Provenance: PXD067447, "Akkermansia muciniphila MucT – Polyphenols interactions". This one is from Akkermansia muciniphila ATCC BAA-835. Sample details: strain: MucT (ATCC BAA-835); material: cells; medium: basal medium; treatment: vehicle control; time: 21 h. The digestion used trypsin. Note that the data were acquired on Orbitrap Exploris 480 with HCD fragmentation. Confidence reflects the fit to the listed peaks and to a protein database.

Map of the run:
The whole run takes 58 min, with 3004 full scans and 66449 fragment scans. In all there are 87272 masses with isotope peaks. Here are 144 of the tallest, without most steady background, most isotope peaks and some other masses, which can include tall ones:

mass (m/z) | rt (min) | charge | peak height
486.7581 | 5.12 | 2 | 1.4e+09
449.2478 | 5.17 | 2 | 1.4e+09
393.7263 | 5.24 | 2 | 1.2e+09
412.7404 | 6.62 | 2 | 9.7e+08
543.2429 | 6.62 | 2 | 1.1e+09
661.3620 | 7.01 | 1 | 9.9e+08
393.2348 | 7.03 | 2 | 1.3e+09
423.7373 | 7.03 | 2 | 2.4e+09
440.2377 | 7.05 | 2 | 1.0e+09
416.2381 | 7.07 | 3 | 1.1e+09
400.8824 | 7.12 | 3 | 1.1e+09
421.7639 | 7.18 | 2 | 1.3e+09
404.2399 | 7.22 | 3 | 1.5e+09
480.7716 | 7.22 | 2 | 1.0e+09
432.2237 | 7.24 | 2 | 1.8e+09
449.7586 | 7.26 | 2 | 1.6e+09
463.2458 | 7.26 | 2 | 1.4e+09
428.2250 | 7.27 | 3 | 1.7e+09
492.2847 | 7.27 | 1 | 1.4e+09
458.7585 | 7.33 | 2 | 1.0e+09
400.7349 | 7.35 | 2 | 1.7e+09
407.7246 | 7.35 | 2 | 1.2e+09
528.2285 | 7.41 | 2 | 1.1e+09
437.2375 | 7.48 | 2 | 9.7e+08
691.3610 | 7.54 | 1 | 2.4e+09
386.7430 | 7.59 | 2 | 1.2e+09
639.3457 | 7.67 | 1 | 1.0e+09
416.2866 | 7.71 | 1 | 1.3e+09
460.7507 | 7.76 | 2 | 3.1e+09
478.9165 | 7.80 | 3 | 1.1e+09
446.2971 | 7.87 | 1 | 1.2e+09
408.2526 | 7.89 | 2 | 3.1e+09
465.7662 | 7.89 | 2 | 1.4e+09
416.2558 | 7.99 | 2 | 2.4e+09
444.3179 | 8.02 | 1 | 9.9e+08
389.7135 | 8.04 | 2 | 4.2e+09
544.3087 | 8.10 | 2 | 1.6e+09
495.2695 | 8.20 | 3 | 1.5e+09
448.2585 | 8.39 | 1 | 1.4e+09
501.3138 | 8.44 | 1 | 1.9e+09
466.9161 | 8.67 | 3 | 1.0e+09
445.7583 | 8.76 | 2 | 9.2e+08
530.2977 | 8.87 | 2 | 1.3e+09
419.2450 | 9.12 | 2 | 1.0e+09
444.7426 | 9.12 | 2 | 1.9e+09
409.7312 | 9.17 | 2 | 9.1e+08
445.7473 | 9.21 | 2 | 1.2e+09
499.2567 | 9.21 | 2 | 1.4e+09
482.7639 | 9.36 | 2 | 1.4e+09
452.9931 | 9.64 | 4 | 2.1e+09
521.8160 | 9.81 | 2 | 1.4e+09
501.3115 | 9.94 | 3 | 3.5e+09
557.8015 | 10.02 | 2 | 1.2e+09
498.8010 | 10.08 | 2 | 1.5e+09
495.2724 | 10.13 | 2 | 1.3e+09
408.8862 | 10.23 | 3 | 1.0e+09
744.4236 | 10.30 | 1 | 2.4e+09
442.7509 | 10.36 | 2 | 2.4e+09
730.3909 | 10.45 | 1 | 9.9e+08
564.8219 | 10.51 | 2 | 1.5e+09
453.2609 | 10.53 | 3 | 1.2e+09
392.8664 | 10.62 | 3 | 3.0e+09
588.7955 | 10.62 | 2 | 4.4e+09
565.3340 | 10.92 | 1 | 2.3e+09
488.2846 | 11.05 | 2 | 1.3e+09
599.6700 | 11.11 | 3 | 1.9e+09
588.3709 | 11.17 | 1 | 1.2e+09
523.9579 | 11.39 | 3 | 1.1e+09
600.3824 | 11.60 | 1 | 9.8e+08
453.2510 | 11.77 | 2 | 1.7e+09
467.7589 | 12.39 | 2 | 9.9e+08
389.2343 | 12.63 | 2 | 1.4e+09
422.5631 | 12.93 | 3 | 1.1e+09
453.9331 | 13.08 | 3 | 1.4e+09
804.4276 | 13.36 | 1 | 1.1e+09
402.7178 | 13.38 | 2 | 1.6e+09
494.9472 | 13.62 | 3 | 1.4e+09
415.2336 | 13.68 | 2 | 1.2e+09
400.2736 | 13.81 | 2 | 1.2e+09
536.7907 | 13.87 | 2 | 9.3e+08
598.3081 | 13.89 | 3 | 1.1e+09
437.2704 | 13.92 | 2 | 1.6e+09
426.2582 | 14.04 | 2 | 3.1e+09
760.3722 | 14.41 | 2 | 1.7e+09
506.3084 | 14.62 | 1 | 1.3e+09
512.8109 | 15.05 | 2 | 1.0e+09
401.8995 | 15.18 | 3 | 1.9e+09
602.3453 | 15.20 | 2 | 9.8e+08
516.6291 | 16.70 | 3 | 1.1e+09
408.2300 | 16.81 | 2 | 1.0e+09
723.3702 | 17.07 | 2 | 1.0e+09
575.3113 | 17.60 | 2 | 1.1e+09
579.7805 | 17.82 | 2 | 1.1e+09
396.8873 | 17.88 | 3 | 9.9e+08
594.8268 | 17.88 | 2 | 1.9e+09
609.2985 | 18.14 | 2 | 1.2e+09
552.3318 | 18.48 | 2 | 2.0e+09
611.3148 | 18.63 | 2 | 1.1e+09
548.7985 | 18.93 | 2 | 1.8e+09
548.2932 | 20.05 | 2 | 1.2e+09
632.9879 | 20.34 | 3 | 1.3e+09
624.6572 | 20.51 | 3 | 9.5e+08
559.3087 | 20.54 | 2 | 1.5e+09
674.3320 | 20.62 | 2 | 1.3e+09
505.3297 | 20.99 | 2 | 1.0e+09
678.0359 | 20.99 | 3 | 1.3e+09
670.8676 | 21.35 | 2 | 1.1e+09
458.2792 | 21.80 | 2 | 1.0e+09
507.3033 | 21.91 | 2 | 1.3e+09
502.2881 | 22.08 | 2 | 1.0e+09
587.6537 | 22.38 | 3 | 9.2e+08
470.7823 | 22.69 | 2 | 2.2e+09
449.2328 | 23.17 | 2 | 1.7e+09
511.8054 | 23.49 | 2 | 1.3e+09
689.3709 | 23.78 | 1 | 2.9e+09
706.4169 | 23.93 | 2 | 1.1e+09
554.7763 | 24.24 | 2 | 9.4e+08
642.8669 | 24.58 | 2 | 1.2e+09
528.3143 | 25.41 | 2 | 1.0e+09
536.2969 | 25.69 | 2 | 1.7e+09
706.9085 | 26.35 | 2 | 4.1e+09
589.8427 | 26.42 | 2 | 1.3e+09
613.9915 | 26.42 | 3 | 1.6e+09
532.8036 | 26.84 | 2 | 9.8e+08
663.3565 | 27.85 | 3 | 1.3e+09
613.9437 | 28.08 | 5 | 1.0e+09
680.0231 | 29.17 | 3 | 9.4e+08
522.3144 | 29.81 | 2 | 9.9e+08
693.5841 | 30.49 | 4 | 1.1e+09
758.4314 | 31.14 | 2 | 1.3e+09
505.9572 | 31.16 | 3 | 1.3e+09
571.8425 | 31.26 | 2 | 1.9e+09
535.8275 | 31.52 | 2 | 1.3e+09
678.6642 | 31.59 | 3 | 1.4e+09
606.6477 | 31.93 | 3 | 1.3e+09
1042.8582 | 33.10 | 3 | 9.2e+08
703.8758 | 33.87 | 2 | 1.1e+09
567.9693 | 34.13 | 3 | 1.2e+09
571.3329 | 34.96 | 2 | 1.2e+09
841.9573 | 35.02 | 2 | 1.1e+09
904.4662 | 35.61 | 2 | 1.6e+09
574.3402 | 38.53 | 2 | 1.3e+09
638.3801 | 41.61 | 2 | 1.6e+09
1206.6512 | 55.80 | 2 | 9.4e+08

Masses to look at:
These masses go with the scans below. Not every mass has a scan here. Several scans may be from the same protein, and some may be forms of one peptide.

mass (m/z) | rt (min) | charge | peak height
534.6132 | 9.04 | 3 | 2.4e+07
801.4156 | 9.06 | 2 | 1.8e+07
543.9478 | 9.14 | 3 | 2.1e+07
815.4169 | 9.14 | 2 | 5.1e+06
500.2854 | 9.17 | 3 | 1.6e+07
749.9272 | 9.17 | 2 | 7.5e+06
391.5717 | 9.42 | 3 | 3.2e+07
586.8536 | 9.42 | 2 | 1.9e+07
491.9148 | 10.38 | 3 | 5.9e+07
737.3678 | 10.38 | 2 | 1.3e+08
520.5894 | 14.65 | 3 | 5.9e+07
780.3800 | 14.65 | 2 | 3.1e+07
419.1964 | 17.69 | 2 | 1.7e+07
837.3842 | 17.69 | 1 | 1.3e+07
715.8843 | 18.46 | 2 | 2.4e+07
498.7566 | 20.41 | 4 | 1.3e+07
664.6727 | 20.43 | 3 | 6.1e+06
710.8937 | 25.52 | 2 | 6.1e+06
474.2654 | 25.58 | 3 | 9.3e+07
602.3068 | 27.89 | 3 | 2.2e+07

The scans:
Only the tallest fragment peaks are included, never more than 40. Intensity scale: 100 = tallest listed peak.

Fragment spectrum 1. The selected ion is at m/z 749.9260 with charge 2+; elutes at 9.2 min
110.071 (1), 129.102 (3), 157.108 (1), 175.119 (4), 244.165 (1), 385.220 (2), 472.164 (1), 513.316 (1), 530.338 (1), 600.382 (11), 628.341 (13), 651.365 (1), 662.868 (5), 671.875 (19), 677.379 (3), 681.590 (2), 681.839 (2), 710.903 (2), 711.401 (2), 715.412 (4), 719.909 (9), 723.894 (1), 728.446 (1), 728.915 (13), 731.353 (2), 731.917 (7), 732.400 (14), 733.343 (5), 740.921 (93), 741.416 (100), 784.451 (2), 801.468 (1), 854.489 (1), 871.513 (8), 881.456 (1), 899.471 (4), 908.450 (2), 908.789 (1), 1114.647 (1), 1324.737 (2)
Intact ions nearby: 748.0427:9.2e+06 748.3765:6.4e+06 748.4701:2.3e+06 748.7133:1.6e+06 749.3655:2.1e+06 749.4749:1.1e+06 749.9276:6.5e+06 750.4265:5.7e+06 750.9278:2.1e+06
Fragment assignments: 175.119 y_1+, 600.382 y_5+, 715.412 y_6+, 871.513 y_7+, 671.875 y_11++, 385.220 b_3+, 513.316 b_4+, 628.341 b_5+, 784.451 b_6+, 899.471 b_7+, 1324.737 b_11+, 662.868 b_11++, 157.108 y_1-H2O+, 854.489 y_7-NH3+, 881.456 b_7-H2O+, 740.921 precursor-H2O++, 741.416 precursor-NH3++
Potential peptides:
#1 RVEKDRDLQIAR	99%
Source protein: Carboxyl-terminal protease (Amuc_1631, B2UM07)

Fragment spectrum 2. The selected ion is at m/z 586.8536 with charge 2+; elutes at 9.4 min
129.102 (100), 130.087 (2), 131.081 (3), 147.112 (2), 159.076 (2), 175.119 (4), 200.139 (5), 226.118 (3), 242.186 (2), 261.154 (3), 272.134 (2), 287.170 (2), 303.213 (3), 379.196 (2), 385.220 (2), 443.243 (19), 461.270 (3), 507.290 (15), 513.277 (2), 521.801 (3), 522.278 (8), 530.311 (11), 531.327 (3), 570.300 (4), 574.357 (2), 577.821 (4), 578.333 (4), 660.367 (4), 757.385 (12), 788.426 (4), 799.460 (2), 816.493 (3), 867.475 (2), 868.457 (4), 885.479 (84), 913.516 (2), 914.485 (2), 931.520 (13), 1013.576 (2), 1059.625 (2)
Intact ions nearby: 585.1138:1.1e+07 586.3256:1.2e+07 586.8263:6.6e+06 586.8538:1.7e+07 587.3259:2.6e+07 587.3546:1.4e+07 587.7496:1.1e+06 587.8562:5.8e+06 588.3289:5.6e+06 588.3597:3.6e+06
Fragment assignments: 147.112 y_1+, 261.154 y_2+, 461.270 y_4+, 574.357 y_5+, 816.493 y_7+, 931.520 y_8+, 1059.625 y_9+, 530.311 y_9++, 242.186 b_2+, 799.460 b_7+, 129.102 y_1-H2O+, 130.087 y_1-NH3+, 913.516 y_8-H2O+, 914.485 y_8-NH3+, 521.801 y_9-NH3++, 578.333 precursor-NH3++
Potential peptides:
#1 IKDNKLSLNK	99%
Source protein: Carboxyl-terminal protease (Amuc_1631, B2UM07)

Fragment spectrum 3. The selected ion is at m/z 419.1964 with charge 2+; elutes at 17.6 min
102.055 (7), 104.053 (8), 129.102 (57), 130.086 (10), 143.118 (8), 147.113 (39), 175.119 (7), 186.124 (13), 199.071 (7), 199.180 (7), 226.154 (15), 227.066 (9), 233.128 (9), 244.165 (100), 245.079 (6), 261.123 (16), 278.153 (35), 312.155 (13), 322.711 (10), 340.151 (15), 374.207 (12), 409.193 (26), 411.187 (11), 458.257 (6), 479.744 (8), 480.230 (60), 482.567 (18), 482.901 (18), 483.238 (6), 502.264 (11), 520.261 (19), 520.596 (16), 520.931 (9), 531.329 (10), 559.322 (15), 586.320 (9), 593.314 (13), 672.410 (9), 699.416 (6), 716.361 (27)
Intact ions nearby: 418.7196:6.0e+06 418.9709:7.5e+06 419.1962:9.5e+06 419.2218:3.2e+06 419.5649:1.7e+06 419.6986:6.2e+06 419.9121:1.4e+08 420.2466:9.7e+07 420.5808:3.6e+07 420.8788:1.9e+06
Fragment assignments: 147.113 y_1+, 278.153 y_2+, 409.193 y_3+, 480.230 y_4+, 593.314 y_5+, 245.079 b_2+, 129.102 y_1-H2O+, 130.086 y_1-NH3+, 261.123 y_2-NH3+, 227.066 b_2-H2O+, 340.151 b_3-H2O+, 411.187 b_4-H2O+, 102.055 a_1+, 104.053 immonium M
Potential peptides:
#1 EDIAMMK	99%
Source protein: Carboxyl-terminal protease (Amuc_1631, B2UM07)
Probably mixed in: IGKPYIQVDPK, 3+, precursor 419.91. Ions: 244.165 y_2+, 458.257 y_4+, 559.322 b_5+, 586.320 y_5+, 672.410 b_6+

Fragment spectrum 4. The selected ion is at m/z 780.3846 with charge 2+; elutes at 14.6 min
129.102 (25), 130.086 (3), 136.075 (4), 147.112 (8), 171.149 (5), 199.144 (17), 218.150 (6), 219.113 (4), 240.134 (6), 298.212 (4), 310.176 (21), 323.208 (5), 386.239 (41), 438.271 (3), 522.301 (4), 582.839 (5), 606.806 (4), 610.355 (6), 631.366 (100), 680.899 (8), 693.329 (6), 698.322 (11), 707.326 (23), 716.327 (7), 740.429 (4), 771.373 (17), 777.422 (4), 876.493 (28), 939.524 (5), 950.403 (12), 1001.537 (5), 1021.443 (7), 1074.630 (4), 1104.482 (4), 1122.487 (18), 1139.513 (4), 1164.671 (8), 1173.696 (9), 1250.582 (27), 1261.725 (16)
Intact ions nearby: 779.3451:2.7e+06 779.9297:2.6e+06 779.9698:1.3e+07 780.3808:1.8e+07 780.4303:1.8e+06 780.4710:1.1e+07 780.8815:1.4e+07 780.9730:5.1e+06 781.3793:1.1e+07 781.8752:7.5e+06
Fragment assignments: 147.112 y_1+, 310.176 y_2+, 438.271 y_3+, 610.355 y_5+, 606.806 y_10++, 219.113 b_2+, 950.403 b_8+, 1021.443 b_9+, 1122.487 b_10+, 1250.582 b_11+, 707.326 b_12++, 129.102 y_1-H2O+, 130.086 y_1-NH3+, 1104.482 b_10-H2O+, 698.322 b_12-H2O++, 771.373 precursor-H2O++, 136.075 immonium Y
Potential peptides:
#1 FAEMAREDATKYK	99%
Source protein: Carboxyl-terminal protease (Amuc_1631, B2UM07)
Probably mixed in: VVVPPKGAAPSAVPAAK, 2+, precursor 779.97. Ions: 199.144 b_2+, 218.150 y_2+, 298.212 b_3+, 386.239 y_4+, 740.429 y_8+, 939.524 y_11+, 1074.630 b_12+, 1164.671 y_13+, 1173.696 b_13+, 1261.725 y_14+

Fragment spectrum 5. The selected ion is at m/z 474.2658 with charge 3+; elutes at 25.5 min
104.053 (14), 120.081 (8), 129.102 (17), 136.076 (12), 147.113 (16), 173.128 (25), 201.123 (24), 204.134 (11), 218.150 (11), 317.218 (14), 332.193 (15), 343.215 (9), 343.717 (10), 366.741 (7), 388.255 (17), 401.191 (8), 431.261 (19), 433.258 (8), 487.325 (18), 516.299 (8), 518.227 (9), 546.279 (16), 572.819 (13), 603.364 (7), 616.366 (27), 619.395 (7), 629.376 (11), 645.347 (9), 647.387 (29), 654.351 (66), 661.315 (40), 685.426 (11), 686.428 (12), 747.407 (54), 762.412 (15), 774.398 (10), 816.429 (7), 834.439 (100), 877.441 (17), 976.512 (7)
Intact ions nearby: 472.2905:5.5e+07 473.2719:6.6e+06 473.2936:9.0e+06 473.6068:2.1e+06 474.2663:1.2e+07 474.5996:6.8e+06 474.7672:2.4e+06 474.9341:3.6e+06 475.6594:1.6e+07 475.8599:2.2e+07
Fragment assignments: 147.113 y_1+, 218.150 y_2+, 332.193 y_3+, 431.261 y_4+, 661.315 y_6+, 774.398 y_7+, 572.819 y_10++, 654.351 y_11++, 433.258 b_3+, 647.387 b_5+, 129.102 y_1-H2O+, 201.123 y_2-NH3+, 645.347 y_11-H2O++, 629.376 b_5-H2O+, 619.395 a_5+, 136.076 immonium Y
Potential peptides:
#1 IYRLTLDDVNAK	99%
Source protein: Carboxyl-terminal protease (Amuc_1631, B2UM07)

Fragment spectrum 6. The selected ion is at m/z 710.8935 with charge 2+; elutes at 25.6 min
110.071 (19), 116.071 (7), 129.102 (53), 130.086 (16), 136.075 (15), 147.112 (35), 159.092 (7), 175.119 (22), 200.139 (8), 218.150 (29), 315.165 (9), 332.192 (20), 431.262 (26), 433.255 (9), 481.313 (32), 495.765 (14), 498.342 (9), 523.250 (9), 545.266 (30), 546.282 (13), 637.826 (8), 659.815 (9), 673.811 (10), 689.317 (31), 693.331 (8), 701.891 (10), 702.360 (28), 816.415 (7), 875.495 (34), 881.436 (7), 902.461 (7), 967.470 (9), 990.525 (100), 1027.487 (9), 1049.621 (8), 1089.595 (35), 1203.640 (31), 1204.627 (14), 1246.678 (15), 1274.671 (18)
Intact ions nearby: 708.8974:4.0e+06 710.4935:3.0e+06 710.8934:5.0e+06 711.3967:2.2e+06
The same neutral mass as scan 5, in a different charge state and at about the same time. The peaks in common include that scan's b_3+, y_1+, y_2+, y_3+ and y_4+.
Fragment assignments: 147.112 y_1+, 218.150 y_2+, 332.192 y_3+, 431.262 y_4+, 546.282 y_5+, 433.255 b_3+, 875.495 b_7+, 990.525 b_8+, 495.765 b_8++, 1089.595 b_9+, 1203.640 b_10+, 1274.671 b_11+, 129.102 y_1-H2O+, 130.086 y_1-NH3+, 200.139 y_2-H2O+, 315.165 y_3-NH3+, 1246.678 a_11+, 701.891 precursor-H2O++, 136.075 immonium Y
Potential peptides:
#1 IYRLTLDDVNAK	99%
Source protein: Carboxyl-terminal protease (Amuc_1631, B2UM07)

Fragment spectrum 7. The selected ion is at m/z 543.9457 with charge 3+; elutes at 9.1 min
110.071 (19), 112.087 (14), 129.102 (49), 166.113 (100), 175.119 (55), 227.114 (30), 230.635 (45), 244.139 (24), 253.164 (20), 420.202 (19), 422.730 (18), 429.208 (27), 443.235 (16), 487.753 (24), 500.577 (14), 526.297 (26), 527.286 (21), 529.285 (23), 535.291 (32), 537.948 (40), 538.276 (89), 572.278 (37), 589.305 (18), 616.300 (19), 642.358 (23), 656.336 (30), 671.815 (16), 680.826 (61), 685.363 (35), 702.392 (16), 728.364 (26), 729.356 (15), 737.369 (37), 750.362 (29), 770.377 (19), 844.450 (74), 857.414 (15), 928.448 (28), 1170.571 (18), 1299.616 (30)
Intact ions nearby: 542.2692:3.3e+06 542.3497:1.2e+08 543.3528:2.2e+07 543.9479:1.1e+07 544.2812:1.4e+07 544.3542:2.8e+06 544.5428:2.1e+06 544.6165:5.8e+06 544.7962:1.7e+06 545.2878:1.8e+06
Fragment assignments: 175.119 y_1+, 166.113 y_2++, 230.635 y_3++, 589.305 y_4+, 702.392 y_5+, 487.753 y_8++, 616.300 y_10++, 680.826 y_11++, 656.336 b_5+, 770.377 b_6+, 857.414 b_7+, 429.208 b_7++, 928.448 b_8+, 1170.571 b_10+, 1299.616 b_11+, 728.364 b_12++, 443.235 y_3-NH3+, 572.278 y_4-NH3+, 685.363 y_5-NH3+, 671.815 y_11-H2O++, 750.362 y_12-NH3++, 253.164 b_2-NH3+, 420.202 b_7-H2O++, 537.948 precursor-H2O+++, 538.276 precursor-NH3+++, 112.087 immonium R-NH3
Potential peptides:
#1 IREQENSALEERR	90%
Source protein: Carboxyl-terminal protease (Amuc_1631, B2UM07)

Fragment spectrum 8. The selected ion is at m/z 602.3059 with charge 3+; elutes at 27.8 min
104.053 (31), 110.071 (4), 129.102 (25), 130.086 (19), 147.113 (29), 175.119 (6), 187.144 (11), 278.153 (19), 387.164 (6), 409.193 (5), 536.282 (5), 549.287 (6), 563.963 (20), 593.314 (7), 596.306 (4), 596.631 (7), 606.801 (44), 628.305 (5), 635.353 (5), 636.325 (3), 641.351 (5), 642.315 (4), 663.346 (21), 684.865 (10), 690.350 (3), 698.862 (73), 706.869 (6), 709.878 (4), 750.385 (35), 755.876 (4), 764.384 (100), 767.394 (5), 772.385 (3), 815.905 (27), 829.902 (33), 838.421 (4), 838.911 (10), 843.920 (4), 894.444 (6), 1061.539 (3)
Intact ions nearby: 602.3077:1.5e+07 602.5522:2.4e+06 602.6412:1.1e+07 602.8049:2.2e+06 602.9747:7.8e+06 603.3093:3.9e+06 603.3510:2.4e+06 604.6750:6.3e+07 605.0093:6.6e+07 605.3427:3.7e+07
Against scan 3, the neutral mass is about 967.52 Da heavier. The peaks in common include scan 3's y_1+, y_2+, y_3+ and y_5+.
Fragment assignments: 147.113 y_1+, 278.153 y_2+, 409.193 y_3+, 593.314 y_5+, 709.878 y_12++, 767.394 y_13++, 563.963 y_14+++, 387.164 b_3+, 628.305 b_5+, 549.287 b_9++, 606.801 b_10++, 663.346 b_11++, 698.862 b_12++, 764.384 b_13++, 829.902 b_14++, 129.102 y_1-H2O+, 130.086 y_1-NH3+, 690.350 b_12-NH3++, 755.876 b_13-NH3++, 596.306 precursor-H2O+++, 596.631 precursor-NH3+++, 104.053 immonium M
Potential peptides:
#1 DRDLQIAREDIAMMK	99%
Source protein: Carboxyl-terminal protease (Amuc_1631, B2UM07)

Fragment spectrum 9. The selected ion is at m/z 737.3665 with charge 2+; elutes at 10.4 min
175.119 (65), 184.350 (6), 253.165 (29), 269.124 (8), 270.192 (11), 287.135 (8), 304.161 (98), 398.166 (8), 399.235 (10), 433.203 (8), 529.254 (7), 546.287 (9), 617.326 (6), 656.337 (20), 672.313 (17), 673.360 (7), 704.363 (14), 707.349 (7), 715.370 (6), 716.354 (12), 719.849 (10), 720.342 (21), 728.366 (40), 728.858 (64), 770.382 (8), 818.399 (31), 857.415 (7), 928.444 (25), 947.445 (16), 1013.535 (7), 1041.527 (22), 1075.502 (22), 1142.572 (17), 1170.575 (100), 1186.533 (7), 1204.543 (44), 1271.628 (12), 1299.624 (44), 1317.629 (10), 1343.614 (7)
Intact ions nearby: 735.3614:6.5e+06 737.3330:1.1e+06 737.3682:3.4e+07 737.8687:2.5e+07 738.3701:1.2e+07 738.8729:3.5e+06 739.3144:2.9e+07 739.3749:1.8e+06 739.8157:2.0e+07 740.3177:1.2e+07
Relative to scan 7, this peptide measures about 156.10 Da lighter. The peaks in common include scan 7's b_5+, b_6+, b_7+, b_8+, b_10+, b_11+ and y_1+. Shifted by that mass: that scan's y_4+ to 433.203 (y_3+ here), y_5+ to 546.287 (y_4+ here).
Fragment assignments: 175.119 y_1+, 304.161 y_2+, 433.203 y_3+, 546.287 y_4+, 617.326 y_5+, 704.363 y_6+, 818.399 y_7+, 947.445 y_8+, 1075.502 y_9+, 1204.543 y_10+, 270.192 b_2+, 399.235 b_3+, 656.337 b_5+, 770.382 b_6+, 857.415 b_7+, 928.444 b_8+, 1041.527 b_9+, 1170.575 b_10+, 1299.624 b_11+, 287.135 y_2-NH3+, 1186.533 y_10-H2O+, 1343.614 y_11-NH3+, 672.313 y_11-NH3++, 253.165 b_2-NH3+, 1013.535 a_9+, 1271.628 a_11+, 728.366 precursor-H2O++, 728.858 precursor-NH3++
Potential peptides:
#1 IREQENSALEER	99%
Source protein: Carboxyl-terminal protease (Amuc_1631, B2UM07)

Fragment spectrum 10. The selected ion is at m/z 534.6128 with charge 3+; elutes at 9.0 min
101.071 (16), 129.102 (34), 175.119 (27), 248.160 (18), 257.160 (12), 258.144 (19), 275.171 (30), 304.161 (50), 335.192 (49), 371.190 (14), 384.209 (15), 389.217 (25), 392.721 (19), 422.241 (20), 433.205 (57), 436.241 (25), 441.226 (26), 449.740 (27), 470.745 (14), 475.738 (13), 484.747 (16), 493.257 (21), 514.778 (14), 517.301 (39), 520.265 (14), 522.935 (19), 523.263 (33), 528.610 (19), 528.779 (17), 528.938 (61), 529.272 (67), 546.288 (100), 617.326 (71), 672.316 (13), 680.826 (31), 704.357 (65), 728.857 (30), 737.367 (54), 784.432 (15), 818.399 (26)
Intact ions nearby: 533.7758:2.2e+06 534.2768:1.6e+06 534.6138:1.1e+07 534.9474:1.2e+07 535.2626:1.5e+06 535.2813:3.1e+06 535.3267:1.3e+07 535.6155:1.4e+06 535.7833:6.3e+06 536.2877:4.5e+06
Compared with scan 9, the neutral mass is about 128.10 Da heavier. Recurring here: scan 9's y_1+, y_2+, y_3+, y_4+, y_5+, y_6+ and y_7+. Shifted by that mass: that scan's b_5+ to 784.432 (b_6+ here).
Fragment assignments: 175.119 y_1+, 304.161 y_2+, 433.205 y_3+, 546.288 y_4+, 617.326 y_5+, 704.357 y_6+, 818.399 y_7+, 680.826 y_11++, 737.367 y_12++, 784.432 b_6+, 392.721 b_6++, 449.740 b_7++, 493.257 b_8++, 528.779 b_9++, 672.316 y_11-NH3++, 728.857 y_12-NH3++, 384.209 b_6-NH3++, 441.226 b_7-NH3++, 484.747 b_8-NH3++, 520.265 b_9-NH3++, 528.610 precursor-H2O+++, 528.938 precursor-NH3+++, 101.071 immonium Q, 529.272 precursor-NH3+++ iso1
Potential peptides:
#1 KIREQENSALEER	99%
Source protein: Carboxyl-terminal protease (Amuc_1631, B2UM07)

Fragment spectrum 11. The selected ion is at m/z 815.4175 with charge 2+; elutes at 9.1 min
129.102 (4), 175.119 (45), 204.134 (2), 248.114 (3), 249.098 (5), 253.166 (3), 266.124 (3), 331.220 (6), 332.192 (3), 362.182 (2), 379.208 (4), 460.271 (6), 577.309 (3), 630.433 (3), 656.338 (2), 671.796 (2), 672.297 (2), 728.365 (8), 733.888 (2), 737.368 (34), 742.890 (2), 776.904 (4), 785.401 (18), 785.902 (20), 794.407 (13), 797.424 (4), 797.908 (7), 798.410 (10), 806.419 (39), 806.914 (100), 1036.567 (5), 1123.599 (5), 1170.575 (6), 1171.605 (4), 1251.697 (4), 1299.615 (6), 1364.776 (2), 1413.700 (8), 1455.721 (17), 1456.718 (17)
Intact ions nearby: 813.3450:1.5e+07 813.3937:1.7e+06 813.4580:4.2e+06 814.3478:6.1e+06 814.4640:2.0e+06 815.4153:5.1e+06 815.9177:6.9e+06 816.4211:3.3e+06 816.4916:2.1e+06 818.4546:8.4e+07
The same neutral mass as scan 7, at another charge and at about the same time. Recurring here: that scan's b_5+, b_10+, b_11+, b_12++ and y_1+.
Fragment assignments: 175.119 y_1+, 331.220 y_2+, 656.338 b_5+, 1170.575 b_10+, 1299.615 b_11+, 1455.721 b_12+, 728.365 b_12++, 253.166 b_2-NH3+, 806.419 precursor-H2O++, 806.914 precursor-NH3++, 1456.718 b_12+ iso1
Potential peptides:
#1 IREQENSALEERR	90%
Source protein: Carboxyl-terminal protease (Amuc_1631, B2UM07)
Probably mixed in: QHLKSPWGHVKGQK, 2+, precursor 815.45. Ions: 266.124 b_2+, 332.192 y_3+, 379.208 b_3+, 1036.567 y_9+, 1123.599 y_10+, 1251.697 y_11+, 1364.776 y_12+

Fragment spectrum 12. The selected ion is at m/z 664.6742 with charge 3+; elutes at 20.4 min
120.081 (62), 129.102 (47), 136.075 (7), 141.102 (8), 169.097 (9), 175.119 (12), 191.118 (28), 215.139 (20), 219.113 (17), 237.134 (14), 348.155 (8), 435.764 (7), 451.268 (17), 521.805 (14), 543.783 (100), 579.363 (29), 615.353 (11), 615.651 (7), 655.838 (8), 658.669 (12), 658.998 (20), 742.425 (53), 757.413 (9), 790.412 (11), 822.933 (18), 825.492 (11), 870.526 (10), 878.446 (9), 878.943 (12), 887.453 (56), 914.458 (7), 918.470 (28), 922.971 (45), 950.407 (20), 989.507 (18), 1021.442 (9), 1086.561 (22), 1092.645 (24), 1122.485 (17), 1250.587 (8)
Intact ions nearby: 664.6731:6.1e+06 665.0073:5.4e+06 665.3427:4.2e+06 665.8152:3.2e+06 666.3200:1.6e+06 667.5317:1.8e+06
Against scan 4, this peptide measures about 432.25 Da heavier. The peaks in common include scan 4's b_2+, b_8+, b_9+, b_10+ and b_11+. Shifted by that mass, divided by the ion's charge: that scan's y_1+ to 579.363 (y_4+ here), y_2+ to 742.425 (y_5+ here), y_3+ to 870.526 (y_6+ here), y_10++ to 822.933 (y_13++ here).
Fragment assignments: 175.119 y_1+, 451.268 y_3+, 579.363 y_4+, 742.425 y_5+, 870.526 y_6+, 435.764 y_6++, 521.805 y_8++, 757.413 y_12++, 822.933 y_13++, 887.453 y_14++, 922.971 y_15++, 615.651 y_15+++, 219.113 b_2+, 348.155 b_3+, 950.407 b_8+, 1021.442 b_9+, 1122.485 b_10+, 1250.587 b_11+, 878.446 y_14-H2O++, 878.943 y_14-NH3++, 914.458 y_15-NH3++, 191.118 a_2+, 658.669 precursor-H2O+++, 658.998 precursor-NH3+++, 120.081 immonium F, 136.075 immonium Y
Potential peptides:
#1 FAEMAREDATKYKIYR	99%
Source protein: Carboxyl-terminal protease (Amuc_1631, B2UM07)

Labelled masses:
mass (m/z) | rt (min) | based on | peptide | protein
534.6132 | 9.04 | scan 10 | KIREQENSALEER | Carboxyl-terminal protease (B2UM07)
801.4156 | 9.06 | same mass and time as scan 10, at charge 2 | KIREQENSALEER | Carboxyl-terminal protease (B2UM07)
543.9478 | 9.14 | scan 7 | IREQENSALEERR | Carboxyl-terminal protease (B2UM07)
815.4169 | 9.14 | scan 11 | IREQENSALEERR | Carboxyl-terminal protease (B2UM07)
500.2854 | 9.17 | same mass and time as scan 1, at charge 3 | RVEKDRDLQIAR | Carboxyl-terminal protease (B2UM07)
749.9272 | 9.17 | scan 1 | RVEKDRDLQIAR | Carboxyl-terminal protease (B2UM07)
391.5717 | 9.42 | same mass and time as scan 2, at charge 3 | IKDNKLSLNK | Carboxyl-terminal protease (B2UM07)
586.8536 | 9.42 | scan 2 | IKDNKLSLNK | Carboxyl-terminal protease (B2UM07)
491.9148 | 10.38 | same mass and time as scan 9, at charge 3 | IREQENSALEER | Carboxyl-terminal protease (B2UM07)
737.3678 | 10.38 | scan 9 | IREQENSALEER | Carboxyl-terminal protease (B2UM07)
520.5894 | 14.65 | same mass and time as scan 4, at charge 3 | FAEMAREDATKYK | Carboxyl-terminal protease (B2UM07)
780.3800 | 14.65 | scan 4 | FAEMAREDATKYK | Carboxyl-terminal protease (B2UM07)
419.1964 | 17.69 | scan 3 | EDIAMMK | Carboxyl-terminal protease (B2UM07)
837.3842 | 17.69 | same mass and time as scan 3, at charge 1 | EDIAMMK | Carboxyl-terminal protease (B2UM07)
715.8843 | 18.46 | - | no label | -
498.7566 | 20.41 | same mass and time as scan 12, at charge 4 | FAEMAREDATKYKIYR | Carboxyl-terminal protease (B2UM07)
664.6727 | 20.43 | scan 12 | FAEMAREDATKYKIYR | Carboxyl-terminal protease (B2UM07)
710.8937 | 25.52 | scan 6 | IYRLTLDDVNAK | Carboxyl-terminal protease (B2UM07)
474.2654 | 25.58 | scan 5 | IYRLTLDDVNAK | Carboxyl-terminal protease (B2UM07)
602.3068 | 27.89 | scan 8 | DRDLQIAREDIAMMK | Carboxyl-terminal protease (B2UM07)

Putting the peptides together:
- Scans 1, 2, 3, 4, 5, 6, 7, 8, 9, 10, 11 and 12: 10 peptides of Carboxyl-terminal protease (Amuc_1631, B2UM07). These scans cover residues 612-630, 633-656 and 667-691 of its 748 residues.